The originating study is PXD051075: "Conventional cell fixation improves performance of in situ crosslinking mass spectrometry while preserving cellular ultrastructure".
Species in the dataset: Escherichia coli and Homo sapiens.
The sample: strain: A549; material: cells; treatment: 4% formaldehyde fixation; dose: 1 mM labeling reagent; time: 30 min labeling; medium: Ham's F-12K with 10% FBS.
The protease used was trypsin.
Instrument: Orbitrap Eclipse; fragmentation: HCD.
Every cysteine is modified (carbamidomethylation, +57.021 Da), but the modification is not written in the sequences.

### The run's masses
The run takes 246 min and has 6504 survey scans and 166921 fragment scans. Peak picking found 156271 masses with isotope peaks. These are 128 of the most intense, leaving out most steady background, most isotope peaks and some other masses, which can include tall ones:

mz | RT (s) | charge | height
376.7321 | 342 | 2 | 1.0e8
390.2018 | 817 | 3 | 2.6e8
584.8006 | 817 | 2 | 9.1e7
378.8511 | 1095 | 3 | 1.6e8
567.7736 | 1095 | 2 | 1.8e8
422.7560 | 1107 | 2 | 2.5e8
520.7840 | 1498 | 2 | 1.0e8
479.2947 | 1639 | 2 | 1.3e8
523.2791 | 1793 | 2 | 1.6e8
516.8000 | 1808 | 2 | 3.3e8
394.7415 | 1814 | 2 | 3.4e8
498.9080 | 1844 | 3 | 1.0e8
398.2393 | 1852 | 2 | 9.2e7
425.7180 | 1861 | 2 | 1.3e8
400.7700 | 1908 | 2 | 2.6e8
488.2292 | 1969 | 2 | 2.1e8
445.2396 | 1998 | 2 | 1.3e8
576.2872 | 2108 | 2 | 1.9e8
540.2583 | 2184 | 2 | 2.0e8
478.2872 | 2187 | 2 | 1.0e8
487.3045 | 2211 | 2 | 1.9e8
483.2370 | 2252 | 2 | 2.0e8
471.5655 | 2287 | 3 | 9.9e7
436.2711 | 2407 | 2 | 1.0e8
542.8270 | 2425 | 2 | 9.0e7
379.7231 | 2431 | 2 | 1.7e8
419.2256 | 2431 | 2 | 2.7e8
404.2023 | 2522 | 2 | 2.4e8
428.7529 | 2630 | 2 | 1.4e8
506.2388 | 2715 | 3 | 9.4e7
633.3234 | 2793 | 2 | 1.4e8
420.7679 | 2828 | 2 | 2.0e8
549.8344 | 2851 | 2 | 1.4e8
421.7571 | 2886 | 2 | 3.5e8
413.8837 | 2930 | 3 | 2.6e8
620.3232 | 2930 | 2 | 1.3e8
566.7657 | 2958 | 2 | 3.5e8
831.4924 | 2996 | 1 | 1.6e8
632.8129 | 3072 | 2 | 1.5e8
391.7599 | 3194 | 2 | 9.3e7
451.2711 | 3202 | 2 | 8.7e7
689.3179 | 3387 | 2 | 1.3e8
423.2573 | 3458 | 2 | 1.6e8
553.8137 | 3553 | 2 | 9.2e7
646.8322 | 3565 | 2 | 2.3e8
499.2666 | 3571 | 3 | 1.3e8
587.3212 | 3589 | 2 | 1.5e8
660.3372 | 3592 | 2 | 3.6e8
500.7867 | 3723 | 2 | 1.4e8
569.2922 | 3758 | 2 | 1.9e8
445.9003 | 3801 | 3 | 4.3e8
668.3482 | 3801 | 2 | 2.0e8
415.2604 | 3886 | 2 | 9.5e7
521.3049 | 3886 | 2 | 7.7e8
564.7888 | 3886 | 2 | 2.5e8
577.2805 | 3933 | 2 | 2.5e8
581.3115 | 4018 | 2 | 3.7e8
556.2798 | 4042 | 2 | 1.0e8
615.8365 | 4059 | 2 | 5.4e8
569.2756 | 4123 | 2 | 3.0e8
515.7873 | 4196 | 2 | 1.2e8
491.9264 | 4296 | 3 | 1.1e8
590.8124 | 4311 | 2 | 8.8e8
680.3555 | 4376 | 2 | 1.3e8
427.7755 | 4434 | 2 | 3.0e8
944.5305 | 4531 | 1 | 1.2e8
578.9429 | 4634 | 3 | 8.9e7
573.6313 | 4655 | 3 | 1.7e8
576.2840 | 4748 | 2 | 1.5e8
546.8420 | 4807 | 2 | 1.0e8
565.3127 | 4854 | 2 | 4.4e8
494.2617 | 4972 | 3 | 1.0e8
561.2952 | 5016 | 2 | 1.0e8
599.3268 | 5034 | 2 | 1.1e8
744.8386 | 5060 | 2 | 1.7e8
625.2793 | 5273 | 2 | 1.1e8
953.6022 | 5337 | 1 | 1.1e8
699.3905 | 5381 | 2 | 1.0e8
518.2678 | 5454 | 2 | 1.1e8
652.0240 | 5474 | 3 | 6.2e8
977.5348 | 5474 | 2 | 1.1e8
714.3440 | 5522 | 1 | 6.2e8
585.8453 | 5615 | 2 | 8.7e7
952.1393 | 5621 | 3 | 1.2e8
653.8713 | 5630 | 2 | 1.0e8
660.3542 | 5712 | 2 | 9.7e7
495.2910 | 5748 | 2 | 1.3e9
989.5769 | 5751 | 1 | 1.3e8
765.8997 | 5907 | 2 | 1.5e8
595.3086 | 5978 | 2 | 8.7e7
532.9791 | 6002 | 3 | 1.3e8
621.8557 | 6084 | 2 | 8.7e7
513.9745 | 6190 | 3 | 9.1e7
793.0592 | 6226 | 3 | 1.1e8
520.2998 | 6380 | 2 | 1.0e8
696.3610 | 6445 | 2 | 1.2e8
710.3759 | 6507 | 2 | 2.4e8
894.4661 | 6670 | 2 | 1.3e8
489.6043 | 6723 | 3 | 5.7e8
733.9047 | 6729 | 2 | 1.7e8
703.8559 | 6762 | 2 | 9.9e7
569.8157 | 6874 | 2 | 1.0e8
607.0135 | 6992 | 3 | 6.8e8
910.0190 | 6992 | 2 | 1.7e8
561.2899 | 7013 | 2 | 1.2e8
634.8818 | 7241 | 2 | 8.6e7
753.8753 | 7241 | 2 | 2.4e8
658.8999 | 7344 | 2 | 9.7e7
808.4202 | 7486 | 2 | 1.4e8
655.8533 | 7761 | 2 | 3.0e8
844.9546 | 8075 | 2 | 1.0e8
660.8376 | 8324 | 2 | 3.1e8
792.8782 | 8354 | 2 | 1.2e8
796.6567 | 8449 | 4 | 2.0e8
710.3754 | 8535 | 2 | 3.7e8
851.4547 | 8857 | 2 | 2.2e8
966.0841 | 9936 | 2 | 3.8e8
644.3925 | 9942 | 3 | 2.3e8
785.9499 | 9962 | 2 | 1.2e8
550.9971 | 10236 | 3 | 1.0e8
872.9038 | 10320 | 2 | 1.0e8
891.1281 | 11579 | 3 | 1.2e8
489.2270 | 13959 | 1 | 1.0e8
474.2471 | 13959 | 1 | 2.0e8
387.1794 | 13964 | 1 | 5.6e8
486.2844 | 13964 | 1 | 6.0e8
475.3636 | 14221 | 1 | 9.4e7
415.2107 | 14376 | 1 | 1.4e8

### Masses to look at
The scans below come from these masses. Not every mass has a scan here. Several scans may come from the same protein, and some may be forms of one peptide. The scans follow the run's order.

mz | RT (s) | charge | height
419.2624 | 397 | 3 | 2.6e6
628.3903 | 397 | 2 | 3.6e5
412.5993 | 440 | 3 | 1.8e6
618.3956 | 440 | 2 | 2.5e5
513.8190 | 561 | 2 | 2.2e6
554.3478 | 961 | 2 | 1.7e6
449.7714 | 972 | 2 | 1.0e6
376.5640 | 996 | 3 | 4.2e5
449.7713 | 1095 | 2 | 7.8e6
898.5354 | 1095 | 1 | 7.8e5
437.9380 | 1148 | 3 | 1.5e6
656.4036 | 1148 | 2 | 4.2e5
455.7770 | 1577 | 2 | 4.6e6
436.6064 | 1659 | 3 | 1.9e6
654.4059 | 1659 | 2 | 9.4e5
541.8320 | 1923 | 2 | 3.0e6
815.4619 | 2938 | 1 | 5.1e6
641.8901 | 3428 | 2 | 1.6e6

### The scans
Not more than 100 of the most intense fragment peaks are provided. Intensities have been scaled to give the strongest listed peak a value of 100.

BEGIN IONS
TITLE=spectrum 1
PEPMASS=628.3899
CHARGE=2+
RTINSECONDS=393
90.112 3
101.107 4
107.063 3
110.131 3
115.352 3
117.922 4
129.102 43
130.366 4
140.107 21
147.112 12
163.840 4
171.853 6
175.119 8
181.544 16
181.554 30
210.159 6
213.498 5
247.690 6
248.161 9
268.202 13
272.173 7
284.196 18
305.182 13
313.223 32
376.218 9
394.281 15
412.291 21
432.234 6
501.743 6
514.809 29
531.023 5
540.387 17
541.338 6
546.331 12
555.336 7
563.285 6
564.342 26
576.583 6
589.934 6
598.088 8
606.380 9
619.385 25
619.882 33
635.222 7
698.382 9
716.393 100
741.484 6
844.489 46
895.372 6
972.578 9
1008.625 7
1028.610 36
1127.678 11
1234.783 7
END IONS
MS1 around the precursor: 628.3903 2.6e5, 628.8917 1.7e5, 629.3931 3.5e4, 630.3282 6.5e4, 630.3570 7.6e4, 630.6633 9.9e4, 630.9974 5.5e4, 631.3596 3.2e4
Ranking:
  KVK[Propionyl]KPATAAGTK 90%
Source protein: Histone H1.3 (H1-3, P16402)
Peak labels:
y8 716.39
y9 844.49
y1-H2O 129.10
y10 1028.61
precursor-NH3^2 619.88
internal K[Propionyl]K 313.22
y10^2 514.81
y11^2 564.34
precursor-H2O^2 619.39
b3 412.29
internal VK[Propionyl] 284.20
b4 540.39
b3-H2O 394.28
y3 305.18
b11-H2O^2 546.33
y1 147.11
y11 1127.68
y4 376.22
y8-H2O 698.38
y2 248.16
b11^2 555.34
b10 1008.63
b2-H2O 210.16
a1 101.11

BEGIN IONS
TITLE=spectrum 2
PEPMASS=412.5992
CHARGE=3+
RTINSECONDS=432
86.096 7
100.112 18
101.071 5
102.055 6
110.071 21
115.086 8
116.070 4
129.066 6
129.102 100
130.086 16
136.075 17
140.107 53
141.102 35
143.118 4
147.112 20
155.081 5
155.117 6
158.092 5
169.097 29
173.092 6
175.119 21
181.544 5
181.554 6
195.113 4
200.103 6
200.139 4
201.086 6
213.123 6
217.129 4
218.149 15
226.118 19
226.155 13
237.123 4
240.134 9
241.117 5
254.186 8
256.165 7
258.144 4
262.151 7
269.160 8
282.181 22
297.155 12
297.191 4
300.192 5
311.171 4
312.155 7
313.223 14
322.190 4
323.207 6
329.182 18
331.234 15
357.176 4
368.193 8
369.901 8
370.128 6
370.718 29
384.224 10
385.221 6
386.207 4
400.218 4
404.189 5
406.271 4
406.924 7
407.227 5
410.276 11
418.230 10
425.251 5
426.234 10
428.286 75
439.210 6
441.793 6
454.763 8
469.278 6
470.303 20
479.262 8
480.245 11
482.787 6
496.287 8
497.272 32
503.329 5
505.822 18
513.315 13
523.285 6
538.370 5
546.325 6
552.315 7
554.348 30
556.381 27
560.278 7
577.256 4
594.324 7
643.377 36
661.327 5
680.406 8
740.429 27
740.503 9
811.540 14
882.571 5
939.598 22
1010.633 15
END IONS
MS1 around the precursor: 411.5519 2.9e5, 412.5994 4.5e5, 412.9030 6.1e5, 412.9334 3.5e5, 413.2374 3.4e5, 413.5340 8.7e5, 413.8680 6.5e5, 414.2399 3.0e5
Ranking:
  KPAGAAK[Propionyl]KPK[Propionyl]K 90%
Source protein: Histone H1.3 (H1-3, P16402) (or a close relative)
Peak labels:
y1-H2O 129.10
y3 428.29
y10^2 554.35
b4-NH3^2 169.10
y4 556.38
y8 939.60
y1 147.11
y8^2 470.30
internal PAG 226.12
y9^2 505.82
y1-NH3 130.09
y9 1010.63
y2 331.23
y2-H2O 313.22
y6 811.54
b2 226.16
internal PAGA 297.16
y3-H2O 410.28
internal GAAK[Propionyl] 384.22
b6-NH3^2 240.13
y5 740.50
internal PAGAA 368.19
b6 496.29
b7 680.41
b6-NH3 479.26
y10^3 369.90
precursor-NH3^3 406.92
internal PAGAAK[Propionyl] 552.32
internal AGA 200.10
y7^2 441.79
y4-H2O 538.37
y7 882.57
b5 425.25
b3 297.19
y6^2 406.27

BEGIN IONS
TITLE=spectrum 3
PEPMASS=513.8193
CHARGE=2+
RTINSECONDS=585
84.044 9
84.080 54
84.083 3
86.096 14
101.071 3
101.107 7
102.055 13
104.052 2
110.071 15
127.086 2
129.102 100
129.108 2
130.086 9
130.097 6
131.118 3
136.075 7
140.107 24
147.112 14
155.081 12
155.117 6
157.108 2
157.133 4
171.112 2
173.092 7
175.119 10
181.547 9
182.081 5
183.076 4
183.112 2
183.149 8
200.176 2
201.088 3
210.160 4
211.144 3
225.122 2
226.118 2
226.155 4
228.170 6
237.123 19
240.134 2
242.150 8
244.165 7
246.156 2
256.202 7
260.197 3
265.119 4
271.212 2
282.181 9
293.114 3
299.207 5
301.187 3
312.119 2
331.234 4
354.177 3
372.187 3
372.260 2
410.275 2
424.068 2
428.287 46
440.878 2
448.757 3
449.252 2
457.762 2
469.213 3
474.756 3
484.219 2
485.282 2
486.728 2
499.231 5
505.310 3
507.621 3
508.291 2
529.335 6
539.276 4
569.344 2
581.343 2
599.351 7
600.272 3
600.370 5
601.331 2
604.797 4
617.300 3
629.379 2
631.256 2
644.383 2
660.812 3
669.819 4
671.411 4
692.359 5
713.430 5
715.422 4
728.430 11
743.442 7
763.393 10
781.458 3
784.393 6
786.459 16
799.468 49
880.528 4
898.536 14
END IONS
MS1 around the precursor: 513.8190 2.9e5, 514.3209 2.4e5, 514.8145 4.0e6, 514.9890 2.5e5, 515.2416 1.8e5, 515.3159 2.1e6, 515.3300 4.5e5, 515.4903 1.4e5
Ranking:
  KVAGAATPK[Propionyl]K 90%
Source protein: Histone H1.3 (H1-3, P16402)
Peak labels:
y1-H2O 129.10
K-NH3 immonium 84.08
y8 799.47
y3 428.29
y1 147.11
y9 898.54
y7 728.43
b3-NH3 282.18
y1-NH3 130.09
a1 101.11
b7 599.35
b2 228.17
y4 529.34
y5 600.37
b3 299.21
b2-H2O 210.16
y2 331.23
y6 671.41
b9 880.53
b2-NH3 211.14
y8-H2O 781.46
precursor-NH3^2 505.31
y3-H2O 410.28
b7-H2O 581.34
a2 200.18
a3 271.21

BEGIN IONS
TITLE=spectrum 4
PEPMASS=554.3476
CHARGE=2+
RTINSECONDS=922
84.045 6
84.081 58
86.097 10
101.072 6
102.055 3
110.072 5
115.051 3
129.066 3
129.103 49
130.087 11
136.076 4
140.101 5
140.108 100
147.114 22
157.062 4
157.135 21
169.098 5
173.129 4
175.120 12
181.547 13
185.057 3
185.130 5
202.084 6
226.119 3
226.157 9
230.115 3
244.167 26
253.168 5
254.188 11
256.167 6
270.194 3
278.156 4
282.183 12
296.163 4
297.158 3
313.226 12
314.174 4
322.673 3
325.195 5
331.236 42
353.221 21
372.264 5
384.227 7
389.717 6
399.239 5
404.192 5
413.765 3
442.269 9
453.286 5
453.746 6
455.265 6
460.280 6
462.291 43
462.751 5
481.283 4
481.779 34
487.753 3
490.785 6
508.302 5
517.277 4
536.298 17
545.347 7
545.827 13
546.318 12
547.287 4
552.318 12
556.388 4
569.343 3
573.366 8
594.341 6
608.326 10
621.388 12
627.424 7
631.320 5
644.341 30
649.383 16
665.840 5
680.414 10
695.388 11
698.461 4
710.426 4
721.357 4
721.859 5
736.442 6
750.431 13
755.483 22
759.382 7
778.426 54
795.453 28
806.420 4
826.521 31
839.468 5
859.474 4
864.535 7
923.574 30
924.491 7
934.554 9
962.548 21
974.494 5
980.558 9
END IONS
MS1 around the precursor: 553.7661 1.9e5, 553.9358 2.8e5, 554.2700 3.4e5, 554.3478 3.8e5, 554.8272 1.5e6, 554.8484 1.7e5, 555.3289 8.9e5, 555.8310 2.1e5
Ranking:
  K[Propionyl]PAGAAK[Propionyl]KPK 75%
  [Propionyl]-KPAGAAK[Propionyl]KPK 10%
  another sequence or form 15%
The doubt is over which residue is modified.
Source protein: Histone H1.3 (H1-3, P16402) (or a close relative)
Peak labels under the best match:
K-NH3 immonium 84.08
y1-H2O 129.10
y9^2 462.29
y8 826.52
y9 923.57
y2 244.17
y1 147.11
y7 755.48
a1 157.14
b3 353.22
b6 552.32
b2 282.18
y1-NH3 130.09
a2 254.19
y2-H2O 226.16
b8 864.54
internal GAAK[Propionyl] 384.23
precursor-H2O^2 545.35
y5 627.42
b7 736.44
y3 372.26
a5 453.29
y6 698.46
b5 481.28
y4 556.39
y8^2 413.77
internal PAG 226.12
internal PAGA 297.16

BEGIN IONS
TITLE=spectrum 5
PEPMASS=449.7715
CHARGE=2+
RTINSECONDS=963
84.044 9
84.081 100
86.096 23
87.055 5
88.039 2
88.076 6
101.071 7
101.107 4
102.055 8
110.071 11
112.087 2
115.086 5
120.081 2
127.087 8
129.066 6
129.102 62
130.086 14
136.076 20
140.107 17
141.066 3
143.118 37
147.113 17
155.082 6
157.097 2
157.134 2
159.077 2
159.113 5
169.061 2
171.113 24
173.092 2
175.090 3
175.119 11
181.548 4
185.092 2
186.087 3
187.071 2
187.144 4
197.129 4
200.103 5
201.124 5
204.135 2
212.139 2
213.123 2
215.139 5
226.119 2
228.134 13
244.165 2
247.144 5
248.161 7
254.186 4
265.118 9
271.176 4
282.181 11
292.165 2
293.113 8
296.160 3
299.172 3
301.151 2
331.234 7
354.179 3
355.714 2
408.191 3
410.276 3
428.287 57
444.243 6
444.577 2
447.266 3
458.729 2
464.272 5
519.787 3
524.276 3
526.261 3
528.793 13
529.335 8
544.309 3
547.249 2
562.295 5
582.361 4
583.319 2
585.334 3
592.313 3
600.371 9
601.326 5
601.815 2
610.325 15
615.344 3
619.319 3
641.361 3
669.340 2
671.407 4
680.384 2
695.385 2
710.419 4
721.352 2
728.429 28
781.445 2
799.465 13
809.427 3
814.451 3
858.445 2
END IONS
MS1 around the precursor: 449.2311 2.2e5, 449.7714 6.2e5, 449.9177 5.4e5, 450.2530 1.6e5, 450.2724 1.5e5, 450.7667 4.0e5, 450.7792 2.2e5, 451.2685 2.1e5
Compared with scan 3, this peptide measures about 128.10 Da lighter. The peaks in common include that scan's y1, y2, y3, y4, y5, y6, y7 and y8. Moved by the same mass: scan 3's b3 to 171.11 (b2 here).
Ranking:
  VAGAATPK[Propionyl]K 90%
Source protein: Histone H1.3 (H1-3, P16402)
Peak labels:
K-NH3 immonium 84.08
y1-H2O 129.10
y3 428.29
a2 143.12
y7 728.43
b2 171.11
y1 147.11
y1-NH3 130.09
y8 799.47
b3 228.13
y5 600.37
y4 529.34
y2 331.23
internal AGA 200.10
a4 271.18
y7-H2O 710.42
y5-H2O 582.36
y6 671.41
K immonium 101.11
b4 299.17
y3-H2O 410.28
internal GAAT 301.15
y7-H2O^2 355.71

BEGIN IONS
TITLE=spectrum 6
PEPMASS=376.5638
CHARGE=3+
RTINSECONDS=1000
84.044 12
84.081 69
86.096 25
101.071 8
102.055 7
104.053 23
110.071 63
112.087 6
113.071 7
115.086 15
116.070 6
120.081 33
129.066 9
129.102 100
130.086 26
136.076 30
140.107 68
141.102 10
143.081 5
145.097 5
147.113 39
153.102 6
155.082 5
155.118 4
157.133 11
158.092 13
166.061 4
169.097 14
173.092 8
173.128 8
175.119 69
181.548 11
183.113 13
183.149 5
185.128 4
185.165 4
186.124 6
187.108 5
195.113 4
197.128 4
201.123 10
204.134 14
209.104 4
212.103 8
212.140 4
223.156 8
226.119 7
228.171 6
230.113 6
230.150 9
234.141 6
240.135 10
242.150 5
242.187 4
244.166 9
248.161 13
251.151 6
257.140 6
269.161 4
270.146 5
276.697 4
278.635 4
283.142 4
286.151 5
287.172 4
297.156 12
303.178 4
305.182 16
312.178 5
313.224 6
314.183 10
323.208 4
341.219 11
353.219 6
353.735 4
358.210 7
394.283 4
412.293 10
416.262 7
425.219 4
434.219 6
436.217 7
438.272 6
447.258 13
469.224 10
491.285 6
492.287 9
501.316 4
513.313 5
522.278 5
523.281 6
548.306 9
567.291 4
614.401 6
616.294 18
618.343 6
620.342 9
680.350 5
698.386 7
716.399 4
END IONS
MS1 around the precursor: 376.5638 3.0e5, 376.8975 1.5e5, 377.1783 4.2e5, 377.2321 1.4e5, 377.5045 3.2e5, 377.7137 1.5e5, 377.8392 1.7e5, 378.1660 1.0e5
Relative to scan 1, the neutral mass is about 128.10 Da lighter. Recurring here: scan 1's y1, y2, y3 and y8. Shifted by that mass: that scan's b4 to 412.29 (b3 here).
Ranking:
  VKK[Propionyl]PATAAGTK 85%
  another sequence or form 15%
Source protein: Histone H1.3 (H1-3, P16402)
Peak labels:
y1-H2O 129.10
K-NH3 immonium 84.08
y1 147.11
y1-NH3 130.09
y3 305.18
y2 248.16
y5 447.26
b6^2 341.22
b3 412.29
y2-H2O 230.15
y6 548.31
y8-H2O 698.39
y4-H2O 358.21
b2 228.17
y2-NH3^2 116.07
b3-H2O 394.28
y8 716.40
y3-H2O 287.17

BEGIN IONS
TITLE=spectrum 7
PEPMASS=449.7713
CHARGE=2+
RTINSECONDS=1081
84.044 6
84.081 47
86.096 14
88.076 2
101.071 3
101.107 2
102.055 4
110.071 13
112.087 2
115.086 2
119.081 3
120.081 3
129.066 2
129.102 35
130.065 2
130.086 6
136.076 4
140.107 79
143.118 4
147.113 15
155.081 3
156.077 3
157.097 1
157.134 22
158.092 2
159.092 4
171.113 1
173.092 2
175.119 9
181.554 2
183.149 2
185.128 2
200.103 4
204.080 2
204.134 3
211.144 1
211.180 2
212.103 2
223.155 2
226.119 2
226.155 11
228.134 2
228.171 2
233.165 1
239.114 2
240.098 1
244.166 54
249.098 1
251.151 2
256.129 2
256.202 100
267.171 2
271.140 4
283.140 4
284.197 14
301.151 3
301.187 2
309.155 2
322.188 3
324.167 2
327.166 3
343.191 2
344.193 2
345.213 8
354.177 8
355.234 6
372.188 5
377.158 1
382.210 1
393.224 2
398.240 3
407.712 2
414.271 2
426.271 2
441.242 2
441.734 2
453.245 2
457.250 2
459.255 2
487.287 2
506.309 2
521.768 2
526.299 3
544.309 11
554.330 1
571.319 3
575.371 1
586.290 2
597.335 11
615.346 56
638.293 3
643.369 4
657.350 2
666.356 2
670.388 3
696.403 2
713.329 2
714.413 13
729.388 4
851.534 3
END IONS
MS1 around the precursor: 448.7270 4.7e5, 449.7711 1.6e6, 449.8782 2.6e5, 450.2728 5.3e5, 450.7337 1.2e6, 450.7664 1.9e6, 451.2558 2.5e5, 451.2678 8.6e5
Ranking:
  K[Propionyl]VAGAATPK 90%
Source protein: Histone H1.3 (H1-3, P16402)
Peak labels:
a2 256.20
y7 615.35
y2 244.17
K-NH3 immonium 84.08
y1-H2O 129.10
a1 157.13
y1 147.11
b2 284.20
y8 714.41
y7-H2O 597.34
y2-H2O 226.16
y6 544.31
y3 345.21
y1-NH3 130.09
b3 355.23
internal VA-CO 143.12
internal AGA 200.10
internal AGAA 271.14
y4-H2O 398.24
internal GAAT 301.15
internal AG-CO 101.07
y6-H2O 526.30
internal AT-H2O 155.08
y8-H2O 696.40
internal AG 129.07
b2-NH3 267.17
K immonium 101.11
internal AT 173.09
internal VAG 228.13
y5 487.29
b6 554.33
internal VA 171.11

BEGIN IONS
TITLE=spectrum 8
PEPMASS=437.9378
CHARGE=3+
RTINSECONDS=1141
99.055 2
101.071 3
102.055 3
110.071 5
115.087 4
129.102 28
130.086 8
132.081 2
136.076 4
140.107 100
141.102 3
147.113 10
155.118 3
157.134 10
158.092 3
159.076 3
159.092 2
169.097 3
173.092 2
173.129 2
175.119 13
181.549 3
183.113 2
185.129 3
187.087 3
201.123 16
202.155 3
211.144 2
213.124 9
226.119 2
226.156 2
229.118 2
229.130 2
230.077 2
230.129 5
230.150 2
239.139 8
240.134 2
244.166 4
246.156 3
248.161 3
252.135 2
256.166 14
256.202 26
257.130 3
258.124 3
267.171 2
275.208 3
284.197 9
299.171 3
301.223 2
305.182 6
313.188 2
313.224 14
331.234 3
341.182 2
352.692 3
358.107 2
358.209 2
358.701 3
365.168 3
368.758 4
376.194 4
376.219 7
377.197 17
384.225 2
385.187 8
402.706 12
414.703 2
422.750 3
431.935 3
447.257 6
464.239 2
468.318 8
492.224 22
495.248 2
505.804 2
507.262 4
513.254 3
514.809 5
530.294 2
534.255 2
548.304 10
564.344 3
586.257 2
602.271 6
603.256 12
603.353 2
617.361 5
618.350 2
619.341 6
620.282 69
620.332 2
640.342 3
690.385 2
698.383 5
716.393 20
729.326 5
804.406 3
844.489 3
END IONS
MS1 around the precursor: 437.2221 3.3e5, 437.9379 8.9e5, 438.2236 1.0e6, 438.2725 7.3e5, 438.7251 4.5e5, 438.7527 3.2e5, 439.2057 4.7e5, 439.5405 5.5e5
Against scan 1, the neutral mass is about 56.03 Da heavier. Shared peaks include that scan's y1, y2, y3, y4, y8, y9, y10^2 and y11^2. Moved by the same mass: that scan's b3 to 468.32.
Ranking:
  K[Propionyl]VK[Propionyl]KPATAAGTK 75%
  [Propionyl]-KVK[Propionyl]KPATAAGTK 10%
The doubt is over which residue is modified.
Source protein: Histone H1.3 (H1-3, P16402)
Peak labels under the best match:
y1-H2O 129.10
a2 256.20
y8 716.39
y1 147.11
y6 548.30
a1 157.13
b2 284.20
y1-NH3 130.09
b3 468.32
y4 376.22
y7 619.34
y3 305.18
y5 447.26
y8-H2O 698.38
y10^2 514.81
y9 844.49
y2 248.16
precursor-H2O^3 431.94
y8^2 358.70
y11^2 564.34
y9^2 422.75
y2-H2O 230.15
y10-H2O^2 505.80
internal PATA 341.18
b2-NH3 267.17
y4-H2O 358.21
y6-H2O 530.29

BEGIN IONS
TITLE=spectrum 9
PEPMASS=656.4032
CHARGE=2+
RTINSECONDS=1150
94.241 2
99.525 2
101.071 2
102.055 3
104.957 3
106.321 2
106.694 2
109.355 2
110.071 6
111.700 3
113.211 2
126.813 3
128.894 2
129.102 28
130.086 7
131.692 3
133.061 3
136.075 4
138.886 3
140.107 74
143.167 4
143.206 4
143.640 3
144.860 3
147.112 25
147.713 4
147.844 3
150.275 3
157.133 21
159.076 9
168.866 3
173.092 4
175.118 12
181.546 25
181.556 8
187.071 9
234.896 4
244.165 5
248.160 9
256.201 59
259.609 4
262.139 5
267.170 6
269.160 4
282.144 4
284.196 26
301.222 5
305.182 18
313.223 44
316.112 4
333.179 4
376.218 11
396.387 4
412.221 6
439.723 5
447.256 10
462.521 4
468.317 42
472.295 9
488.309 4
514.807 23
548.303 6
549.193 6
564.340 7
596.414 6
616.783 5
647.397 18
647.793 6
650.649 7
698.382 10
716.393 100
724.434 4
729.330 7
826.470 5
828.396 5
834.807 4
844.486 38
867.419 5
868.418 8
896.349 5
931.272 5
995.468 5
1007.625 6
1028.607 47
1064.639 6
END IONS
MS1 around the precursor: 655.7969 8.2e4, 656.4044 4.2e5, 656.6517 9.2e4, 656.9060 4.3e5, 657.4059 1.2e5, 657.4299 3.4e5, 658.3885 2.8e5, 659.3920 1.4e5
Against scan 1, this peptide measures about 56.03 Da heavier. Shared peaks include scan 1's y2, y3, y4, y8, y9, y10, y10^2 and y11^2. Moved by the same mass: scan 1's b3 to 468.32, b4 to 596.41, b10 to 1064.64.
Ranking:
  K[Propionyl]VK[Propionyl]KPATAAGTK 90%
Source protein: Histone H1.3 (H1-3, P16402)
Peak labels:
y8 716.39
a2 256.20
y10 1028.61
internal K[Propionyl]K 313.22
b3 468.32
y9 844.49
y1-H2O 129.10
b2 284.20
y1 147.11
y10^2 514.81
a1 157.13
y3 305.18
precursor-H2O^2 647.40
y4 376.22
y5 447.26
y8-H2O 698.38
y2 248.16
internal GT 159.08
y1-NH3 130.09
y11^2 564.34
y6 548.30
internal PATAA 412.22
b4 596.41
b9 1007.63
b2-NH3 267.17
b10 1064.64
y9-H2O 826.47
internal AT 173.09

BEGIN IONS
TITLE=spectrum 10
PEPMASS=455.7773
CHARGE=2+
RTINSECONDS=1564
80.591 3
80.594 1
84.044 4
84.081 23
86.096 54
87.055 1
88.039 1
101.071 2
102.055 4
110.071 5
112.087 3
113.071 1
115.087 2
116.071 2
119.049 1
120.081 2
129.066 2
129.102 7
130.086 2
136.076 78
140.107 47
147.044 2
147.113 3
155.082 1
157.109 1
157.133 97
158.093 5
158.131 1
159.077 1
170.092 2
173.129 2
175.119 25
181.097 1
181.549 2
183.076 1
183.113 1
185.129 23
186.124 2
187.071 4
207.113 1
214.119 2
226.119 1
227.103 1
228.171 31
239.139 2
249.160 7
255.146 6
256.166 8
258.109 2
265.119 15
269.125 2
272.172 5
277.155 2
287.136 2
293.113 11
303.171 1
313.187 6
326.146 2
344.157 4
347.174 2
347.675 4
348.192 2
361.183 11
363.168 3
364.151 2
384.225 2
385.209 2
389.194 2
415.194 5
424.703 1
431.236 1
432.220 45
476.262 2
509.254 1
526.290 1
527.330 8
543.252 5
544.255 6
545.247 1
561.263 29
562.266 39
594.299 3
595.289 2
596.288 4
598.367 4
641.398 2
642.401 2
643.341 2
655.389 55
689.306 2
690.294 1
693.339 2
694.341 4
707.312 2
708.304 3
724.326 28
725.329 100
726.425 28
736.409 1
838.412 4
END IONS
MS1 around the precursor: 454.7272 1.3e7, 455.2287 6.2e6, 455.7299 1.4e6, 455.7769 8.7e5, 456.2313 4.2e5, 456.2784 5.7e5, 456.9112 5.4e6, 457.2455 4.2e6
Ranking:
  K[Propionyl]AGAAK[Propionyl]PR 85%
  [Propionyl]-KAGAAK[Propionyl]PR 5%
The doubt is over which residue is modified.
Source protein: Histone H1.3 (H1-3, P16402)
Peak labels under the best match:
a1 157.13
y6 655.39
a2 228.17
y7 726.43
y1 175.12
y4 527.33
b2 256.17
b3 313.19
y2-NH3 255.15
y1-NH3 158.09
y2 272.17
y5 598.37
R-NH3 immonium 112.09
b4 384.23
b2-NH3 239.14
y1-H2O 157.11

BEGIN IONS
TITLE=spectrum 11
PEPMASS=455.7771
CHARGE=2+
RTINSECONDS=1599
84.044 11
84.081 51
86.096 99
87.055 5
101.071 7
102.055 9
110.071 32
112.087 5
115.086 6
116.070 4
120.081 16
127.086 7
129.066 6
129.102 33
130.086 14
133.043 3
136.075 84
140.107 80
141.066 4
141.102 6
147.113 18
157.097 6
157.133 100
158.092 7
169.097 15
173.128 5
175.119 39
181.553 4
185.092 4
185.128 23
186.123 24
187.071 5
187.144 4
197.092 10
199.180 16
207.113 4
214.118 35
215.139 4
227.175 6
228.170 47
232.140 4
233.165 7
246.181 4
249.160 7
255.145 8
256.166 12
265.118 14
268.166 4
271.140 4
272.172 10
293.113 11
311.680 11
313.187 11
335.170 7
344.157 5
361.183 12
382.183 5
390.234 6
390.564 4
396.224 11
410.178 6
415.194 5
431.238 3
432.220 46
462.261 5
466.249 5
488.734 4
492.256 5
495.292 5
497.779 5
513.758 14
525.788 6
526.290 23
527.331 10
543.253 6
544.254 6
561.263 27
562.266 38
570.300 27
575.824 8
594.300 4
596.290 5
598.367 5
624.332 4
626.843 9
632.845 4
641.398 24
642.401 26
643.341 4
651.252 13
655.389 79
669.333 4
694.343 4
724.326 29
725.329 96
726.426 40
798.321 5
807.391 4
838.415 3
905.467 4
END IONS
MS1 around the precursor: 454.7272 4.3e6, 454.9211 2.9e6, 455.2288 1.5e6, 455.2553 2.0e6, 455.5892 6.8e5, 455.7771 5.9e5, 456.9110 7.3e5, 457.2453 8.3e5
The same precursor as scan 10. The peaks in common include scan 10's b2, b3, y1, y2, y4, y5, y6 and y7.
Ranking:
  K[Propionyl]AGAAK[Propionyl]PR 85%
  another sequence or form 15%
Source protein: Histone H1.3 (H1-3, P16402)
Peak labels:
a1 157.13
y6 655.39
a2 228.17
y7 726.43
y1 175.12
b2 256.17
b3 313.19
b6-NH3^2 311.68
y4 527.33
y2 272.17
y2-NH3 255.15
y1-NH3 158.09
y5 598.37
R-NH3 immonium 112.09
internal AGAA 271.14

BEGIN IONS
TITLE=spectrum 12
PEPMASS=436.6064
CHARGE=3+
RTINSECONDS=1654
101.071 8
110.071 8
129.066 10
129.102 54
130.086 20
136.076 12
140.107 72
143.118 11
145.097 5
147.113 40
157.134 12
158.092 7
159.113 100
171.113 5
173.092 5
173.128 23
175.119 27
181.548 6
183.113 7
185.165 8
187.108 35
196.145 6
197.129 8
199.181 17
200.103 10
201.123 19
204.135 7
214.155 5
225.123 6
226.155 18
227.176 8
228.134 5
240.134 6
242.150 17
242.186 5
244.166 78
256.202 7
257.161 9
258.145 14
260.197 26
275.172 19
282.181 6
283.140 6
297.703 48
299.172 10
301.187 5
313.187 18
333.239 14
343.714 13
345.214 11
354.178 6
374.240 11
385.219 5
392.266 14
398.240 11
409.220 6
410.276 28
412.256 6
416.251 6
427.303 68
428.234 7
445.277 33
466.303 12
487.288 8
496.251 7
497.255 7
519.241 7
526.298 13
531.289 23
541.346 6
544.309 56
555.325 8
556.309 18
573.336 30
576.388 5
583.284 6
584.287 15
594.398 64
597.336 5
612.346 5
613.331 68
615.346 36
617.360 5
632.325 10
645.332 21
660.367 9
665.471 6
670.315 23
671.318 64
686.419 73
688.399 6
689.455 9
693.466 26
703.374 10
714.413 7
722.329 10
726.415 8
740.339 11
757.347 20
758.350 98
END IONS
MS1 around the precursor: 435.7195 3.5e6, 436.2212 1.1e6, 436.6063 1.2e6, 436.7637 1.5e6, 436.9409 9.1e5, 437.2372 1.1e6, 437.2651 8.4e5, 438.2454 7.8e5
Relative to scan 7, the neutral mass is about 409.27 Da heavier. Recurring here: scan 7's y1, y2, y3, y5, y6, y7 and y8. Shifted by that mass: scan 7's b2 to 693.47 (b5 here).
Ranking:
  K[Propionyl]PKK[Propionyl]VAGAATPK 85%
  another sequence or form 15%
Source protein: Histone H1.3 (H1-3, P16402)
Peak labels:
y2 244.17
b4 594.40
y6 544.31
y1-H2O 129.10
b4^2 297.70
y1 147.11
y7 615.35
b3 410.28
b5 693.47
y1-NH3 130.09
y2-H2O 226.16
b3-H2O 392.27
y6-H2O 526.30
a1 157.13
b6-NH3^2 374.24
y3 345.21
y4-H2O 398.24
internal AGA 200.10
y7-H2O^2 299.17
b3-NH3^2 197.13
y5 487.29
y8 714.41
y4 416.25
b2 282.18
a5 665.47
internal K[Propionyl]VAG 412.26
y7-H2O 597.34
b4-H2O 576.39
internal VAG 228.13

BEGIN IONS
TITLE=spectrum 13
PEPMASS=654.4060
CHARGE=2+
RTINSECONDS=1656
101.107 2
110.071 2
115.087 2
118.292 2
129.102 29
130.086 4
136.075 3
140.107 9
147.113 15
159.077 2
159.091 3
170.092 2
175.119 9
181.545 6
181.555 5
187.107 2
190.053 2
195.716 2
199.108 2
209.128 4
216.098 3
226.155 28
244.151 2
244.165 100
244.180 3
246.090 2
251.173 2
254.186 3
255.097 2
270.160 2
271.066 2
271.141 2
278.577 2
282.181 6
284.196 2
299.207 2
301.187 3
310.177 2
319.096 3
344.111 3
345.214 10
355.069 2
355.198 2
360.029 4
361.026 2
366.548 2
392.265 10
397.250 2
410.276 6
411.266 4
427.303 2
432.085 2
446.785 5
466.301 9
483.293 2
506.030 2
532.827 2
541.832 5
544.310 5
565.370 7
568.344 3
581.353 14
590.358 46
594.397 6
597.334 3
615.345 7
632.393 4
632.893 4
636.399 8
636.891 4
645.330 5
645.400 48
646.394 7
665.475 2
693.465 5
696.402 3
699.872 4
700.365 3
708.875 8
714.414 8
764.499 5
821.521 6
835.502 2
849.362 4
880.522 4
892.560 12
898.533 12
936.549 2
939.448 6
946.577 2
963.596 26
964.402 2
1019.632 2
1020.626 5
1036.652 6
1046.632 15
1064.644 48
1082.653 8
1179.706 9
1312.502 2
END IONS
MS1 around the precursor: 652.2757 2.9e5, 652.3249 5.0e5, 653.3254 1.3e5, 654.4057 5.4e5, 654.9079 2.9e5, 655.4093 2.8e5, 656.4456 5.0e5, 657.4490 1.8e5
Same neutral mass as scan 12, in a different charge state and at about the same time. A modification may sit on another residue here, which would move the fragments between the two sites. Shared peaks include that scan's b4, b5, y1, y2, y3, y6, y7 and y8.
Ranking:
  KPK[Propionyl]K[Propionyl]VAGAATPK 90%
Source protein: Histone H1.3 (H1-3, P16402)
Peak labels:
y2 244.17
precursor-H2O^2 645.40
b10 1064.64
y11^2 590.36
y1-H2O 129.10
b2 226.16
b9 963.60
y1 147.11
b10-H2O 1046.63
b11^2 581.35
b8 892.56
y9 898.53
y3 345.21
b3-H2O 392.27
y11 1179.71
internal PK[Propionyl]K[Propionyl] 466.30
y10 1082.65
y8 714.41
internal PK[Propionyl]K[Propionyl]V 565.37
y7 615.35
a10 1036.65
internal PK[Propionyl] 282.18
b4 594.40
b3 410.28
b7 821.52
b5 693.47
b6 764.50
y10^2 541.83
b8^2 446.79
y6 544.31
b7^2 411.27
y1-NH3 130.09
b2-NH3 209.13
y9-H2O 880.52
internal PK[Propionyl]-CO 254.19
y8-H2O 696.40
y7-H2O 597.33
internal AGAA 271.14
b10^2 532.83
b9-NH3 946.58
a1 101.11
a5 665.48
internal TP 199.11
internal K[Propionyl]V 284.20

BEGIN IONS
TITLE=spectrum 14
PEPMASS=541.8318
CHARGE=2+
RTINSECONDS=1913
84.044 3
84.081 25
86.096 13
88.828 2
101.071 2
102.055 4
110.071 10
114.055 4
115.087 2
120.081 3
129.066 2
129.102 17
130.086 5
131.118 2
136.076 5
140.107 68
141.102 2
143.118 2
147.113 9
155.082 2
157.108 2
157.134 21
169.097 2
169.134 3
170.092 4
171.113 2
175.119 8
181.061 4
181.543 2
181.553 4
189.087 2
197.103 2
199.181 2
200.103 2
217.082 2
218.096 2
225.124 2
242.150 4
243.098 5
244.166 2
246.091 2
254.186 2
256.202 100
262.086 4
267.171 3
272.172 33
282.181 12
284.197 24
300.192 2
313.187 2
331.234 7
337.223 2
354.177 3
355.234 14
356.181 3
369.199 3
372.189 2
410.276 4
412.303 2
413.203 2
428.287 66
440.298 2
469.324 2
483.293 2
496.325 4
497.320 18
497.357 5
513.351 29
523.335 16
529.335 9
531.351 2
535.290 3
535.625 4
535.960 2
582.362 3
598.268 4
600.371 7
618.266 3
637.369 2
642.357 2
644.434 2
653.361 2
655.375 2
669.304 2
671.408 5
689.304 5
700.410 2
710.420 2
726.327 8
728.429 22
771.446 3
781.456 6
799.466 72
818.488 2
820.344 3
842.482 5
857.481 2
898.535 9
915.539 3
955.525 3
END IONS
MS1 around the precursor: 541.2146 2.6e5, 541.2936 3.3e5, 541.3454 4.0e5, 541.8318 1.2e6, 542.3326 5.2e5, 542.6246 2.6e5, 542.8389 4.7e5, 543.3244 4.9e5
Against scan 3, this peptide measures about 56.03 Da heavier. The peaks in common include scan 3's y2, y3, y4, y5, y6, y7, y8 and y9. Shifted by that mass: that scan's b2 to 284.20, b3 to 355.23, b7 to 655.38.
Ranking:
  K[Propionyl]VAGAATPK[Propionyl]K 90%
Source protein: Histone H1.3 (H1-3, P16402)
Peak labels:
a2 256.20
y8 799.47
y3 428.29
K-NH3 immonium 84.08
b2 284.20
y7 728.43
a1 157.13
y1-H2O 129.10
b3 355.23
internal PK[Propionyl] 282.18
y9 898.54
y4 529.34
y1 147.11
y5 600.37
y2 331.23
y8-H2O 781.46
y6 671.41
y1-NH3 130.09
b5^2 242.15
y3-H2O 410.28
y5-H2O 582.36
b2-NH3 267.17
internal VA 171.11
b5 483.29
y7-H2O 710.42
internal PK[Propionyl]-CO 254.19
internal AG-CO 101.07
internal AG 129.07
internal VA-CO 143.12
internal AGA 200.10
b7 655.38
b3-H2O 337.22
b7-H2O 637.37

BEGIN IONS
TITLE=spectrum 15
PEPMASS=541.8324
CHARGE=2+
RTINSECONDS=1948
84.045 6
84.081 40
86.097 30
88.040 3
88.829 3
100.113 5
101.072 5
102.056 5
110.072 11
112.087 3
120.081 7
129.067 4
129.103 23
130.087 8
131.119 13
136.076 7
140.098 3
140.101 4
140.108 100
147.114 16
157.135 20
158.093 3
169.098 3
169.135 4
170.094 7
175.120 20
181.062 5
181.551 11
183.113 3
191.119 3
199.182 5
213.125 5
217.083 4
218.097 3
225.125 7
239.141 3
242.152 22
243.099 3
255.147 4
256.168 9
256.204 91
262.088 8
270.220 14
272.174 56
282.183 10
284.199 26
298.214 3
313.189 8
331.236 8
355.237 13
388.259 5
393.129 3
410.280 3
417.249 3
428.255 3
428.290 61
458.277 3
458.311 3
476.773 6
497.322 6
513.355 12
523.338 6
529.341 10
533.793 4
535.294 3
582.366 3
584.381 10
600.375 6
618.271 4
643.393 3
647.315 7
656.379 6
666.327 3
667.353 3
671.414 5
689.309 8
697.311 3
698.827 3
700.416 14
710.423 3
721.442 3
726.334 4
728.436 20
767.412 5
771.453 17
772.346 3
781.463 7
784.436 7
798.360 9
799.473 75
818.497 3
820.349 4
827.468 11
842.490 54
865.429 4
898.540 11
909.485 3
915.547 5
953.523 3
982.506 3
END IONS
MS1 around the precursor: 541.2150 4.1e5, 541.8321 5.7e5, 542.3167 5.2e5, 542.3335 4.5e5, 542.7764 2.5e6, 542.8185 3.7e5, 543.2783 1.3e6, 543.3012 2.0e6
The same precursor as scan 14. Recurring here: scan 14's y2, y3, y4, y5, y6, y7, y8 and y9.
Ranking:
  K[Propionyl]VAGAATPK[Propionyl]K 90%
Source protein: Histone H1.3 (H1-3, P16402)
Peak labels:
a2 256.20
y8 799.47
y3 428.29
K-NH3 immonium 84.08
b2 284.20
y1-H2O 129.10
b5^2 242.15
y7 728.44
a1 157.14
y1 147.11
b3 355.24
y9 898.54
y4 529.34
y2 331.24
y1-NH3 130.09
y8-H2O 781.46
y5 600.38
y6 671.41
y3-H2O 410.28
y7-H2O 710.42
y5-H2O 582.37

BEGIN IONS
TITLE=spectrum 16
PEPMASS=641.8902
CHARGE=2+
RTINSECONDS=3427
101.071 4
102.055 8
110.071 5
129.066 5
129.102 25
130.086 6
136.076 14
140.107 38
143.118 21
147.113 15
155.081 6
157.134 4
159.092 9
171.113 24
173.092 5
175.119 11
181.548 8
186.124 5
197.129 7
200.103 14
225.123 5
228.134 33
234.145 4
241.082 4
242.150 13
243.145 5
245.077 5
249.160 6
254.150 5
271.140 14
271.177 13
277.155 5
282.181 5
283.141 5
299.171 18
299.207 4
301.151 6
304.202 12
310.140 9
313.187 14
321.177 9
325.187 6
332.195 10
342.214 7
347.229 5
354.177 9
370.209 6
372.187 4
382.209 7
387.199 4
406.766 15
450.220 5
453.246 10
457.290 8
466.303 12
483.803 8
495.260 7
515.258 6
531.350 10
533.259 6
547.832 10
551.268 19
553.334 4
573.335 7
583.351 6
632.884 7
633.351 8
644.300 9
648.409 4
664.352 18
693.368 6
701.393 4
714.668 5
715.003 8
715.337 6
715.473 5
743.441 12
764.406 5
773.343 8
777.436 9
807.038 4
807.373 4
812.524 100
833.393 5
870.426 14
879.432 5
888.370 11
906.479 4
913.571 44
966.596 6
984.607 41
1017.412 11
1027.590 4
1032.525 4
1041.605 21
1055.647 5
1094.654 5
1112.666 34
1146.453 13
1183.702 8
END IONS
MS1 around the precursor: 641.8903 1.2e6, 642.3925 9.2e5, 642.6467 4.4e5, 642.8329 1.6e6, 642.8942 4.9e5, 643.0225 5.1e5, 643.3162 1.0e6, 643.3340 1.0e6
Against scan 5, the neutral mass is about 384.24 Da heavier. The peaks in common include that scan's b2, b3, b4 and y1. Shifted by that mass: scan 5's y2 to 715.47 (y5 here), y3 to 812.52 (y6 here), y4 to 913.57 (y7 here), y5 to 984.61 (y8 here), y6 to 1055.65 (y9 here).
Ranking:
  VAGAATPK[Propionyl]K[Propionyl]SIK 90%
Source protein: Histone H1.3 (H1-3, P16402)
Peak labels:
y6 812.52
y7 913.57
y8 984.61
y10 1112.67
b3 228.13
y1-H2O 129.10
b2 171.11
a2 143.12
b4 299.17
y6^2 406.77
y1 147.11
internal AGAA 271.14
internal AGA 200.10
a4 271.18
internal PK[Propionyl]K[Propionyl] 466.30
y4 531.35
b6-H2O 453.25
y10-H2O^2 547.83
y8-H2O^2 483.80
y11 1183.70
y7^2 457.29
a5 342.21
precursor-H2O^2 632.88
y11-H2O^2 583.35
internal GAAT 301.15
y1-NH3 130.09
b5 370.21
internal AT-H2O 155.08
y8-H2O 966.60
y9 1055.65
y5 715.47
y3 347.23
internal AG 129.07
internal AT 173.09
internal PK[Propionyl] 282.18
y10-H2O 1094.65
internal PK[Propionyl]K[Propionyl]S 553.33
internal AG-CO 101.07

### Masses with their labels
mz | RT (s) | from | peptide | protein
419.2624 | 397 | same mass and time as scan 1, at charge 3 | KVK[Propionyl]KPATAAGTK | H1-3
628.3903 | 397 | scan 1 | KVK[Propionyl]KPATAAGTK | H1-3
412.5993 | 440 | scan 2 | KPAGAAK[Propionyl]KPK[Propionyl]K | H1-3 (or a close relative)
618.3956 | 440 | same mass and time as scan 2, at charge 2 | KPAGAAK[Propionyl]KPK[Propionyl]K | H1-3 (or a close relative)
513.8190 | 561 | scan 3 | KVAGAATPK[Propionyl]K | H1-3
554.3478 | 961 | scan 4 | K[Propionyl]PAGAAK[Propionyl]KPK (site uncertain) | H1-3 (or a close relative)
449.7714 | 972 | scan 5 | VAGAATPK[Propionyl]K | H1-3
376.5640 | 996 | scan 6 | VKK[Propionyl]PATAAGTK | H1-3
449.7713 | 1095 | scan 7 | K[Propionyl]VAGAATPK | H1-3
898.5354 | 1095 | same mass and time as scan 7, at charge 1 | K[Propionyl]VAGAATPK | H1-3
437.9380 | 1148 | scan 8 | K[Propionyl]VK[Propionyl]KPATAAGTK (site uncertain) | H1-3
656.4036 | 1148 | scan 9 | K[Propionyl]VK[Propionyl]KPATAAGTK | H1-3
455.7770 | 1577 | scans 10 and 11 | K[Propionyl]AGAAK[Propionyl]PR | H1-3
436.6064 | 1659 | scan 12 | K[Propionyl]PKK[Propionyl]VAGAATPK | H1-3
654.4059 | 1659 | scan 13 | KPK[Propionyl]K[Propionyl]VAGAATPK | H1-3
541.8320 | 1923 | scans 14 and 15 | K[Propionyl]VAGAATPK[Propionyl]K | H1-3
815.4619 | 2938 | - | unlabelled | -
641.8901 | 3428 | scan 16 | VAGAATPK[Propionyl]K[Propionyl]SIK | H1-3

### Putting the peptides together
- Scans 1, 2, 3, 4, 5, 6, 7, 8, 9, 10, 11, 12, 13, 14, 15 and 16: 10 peptides of Histone H1.3 (H1-3, P16402). These scans cover residues 123-153 and 158-169 of its 221 residues. 2 of the peptides could also come from a close relative.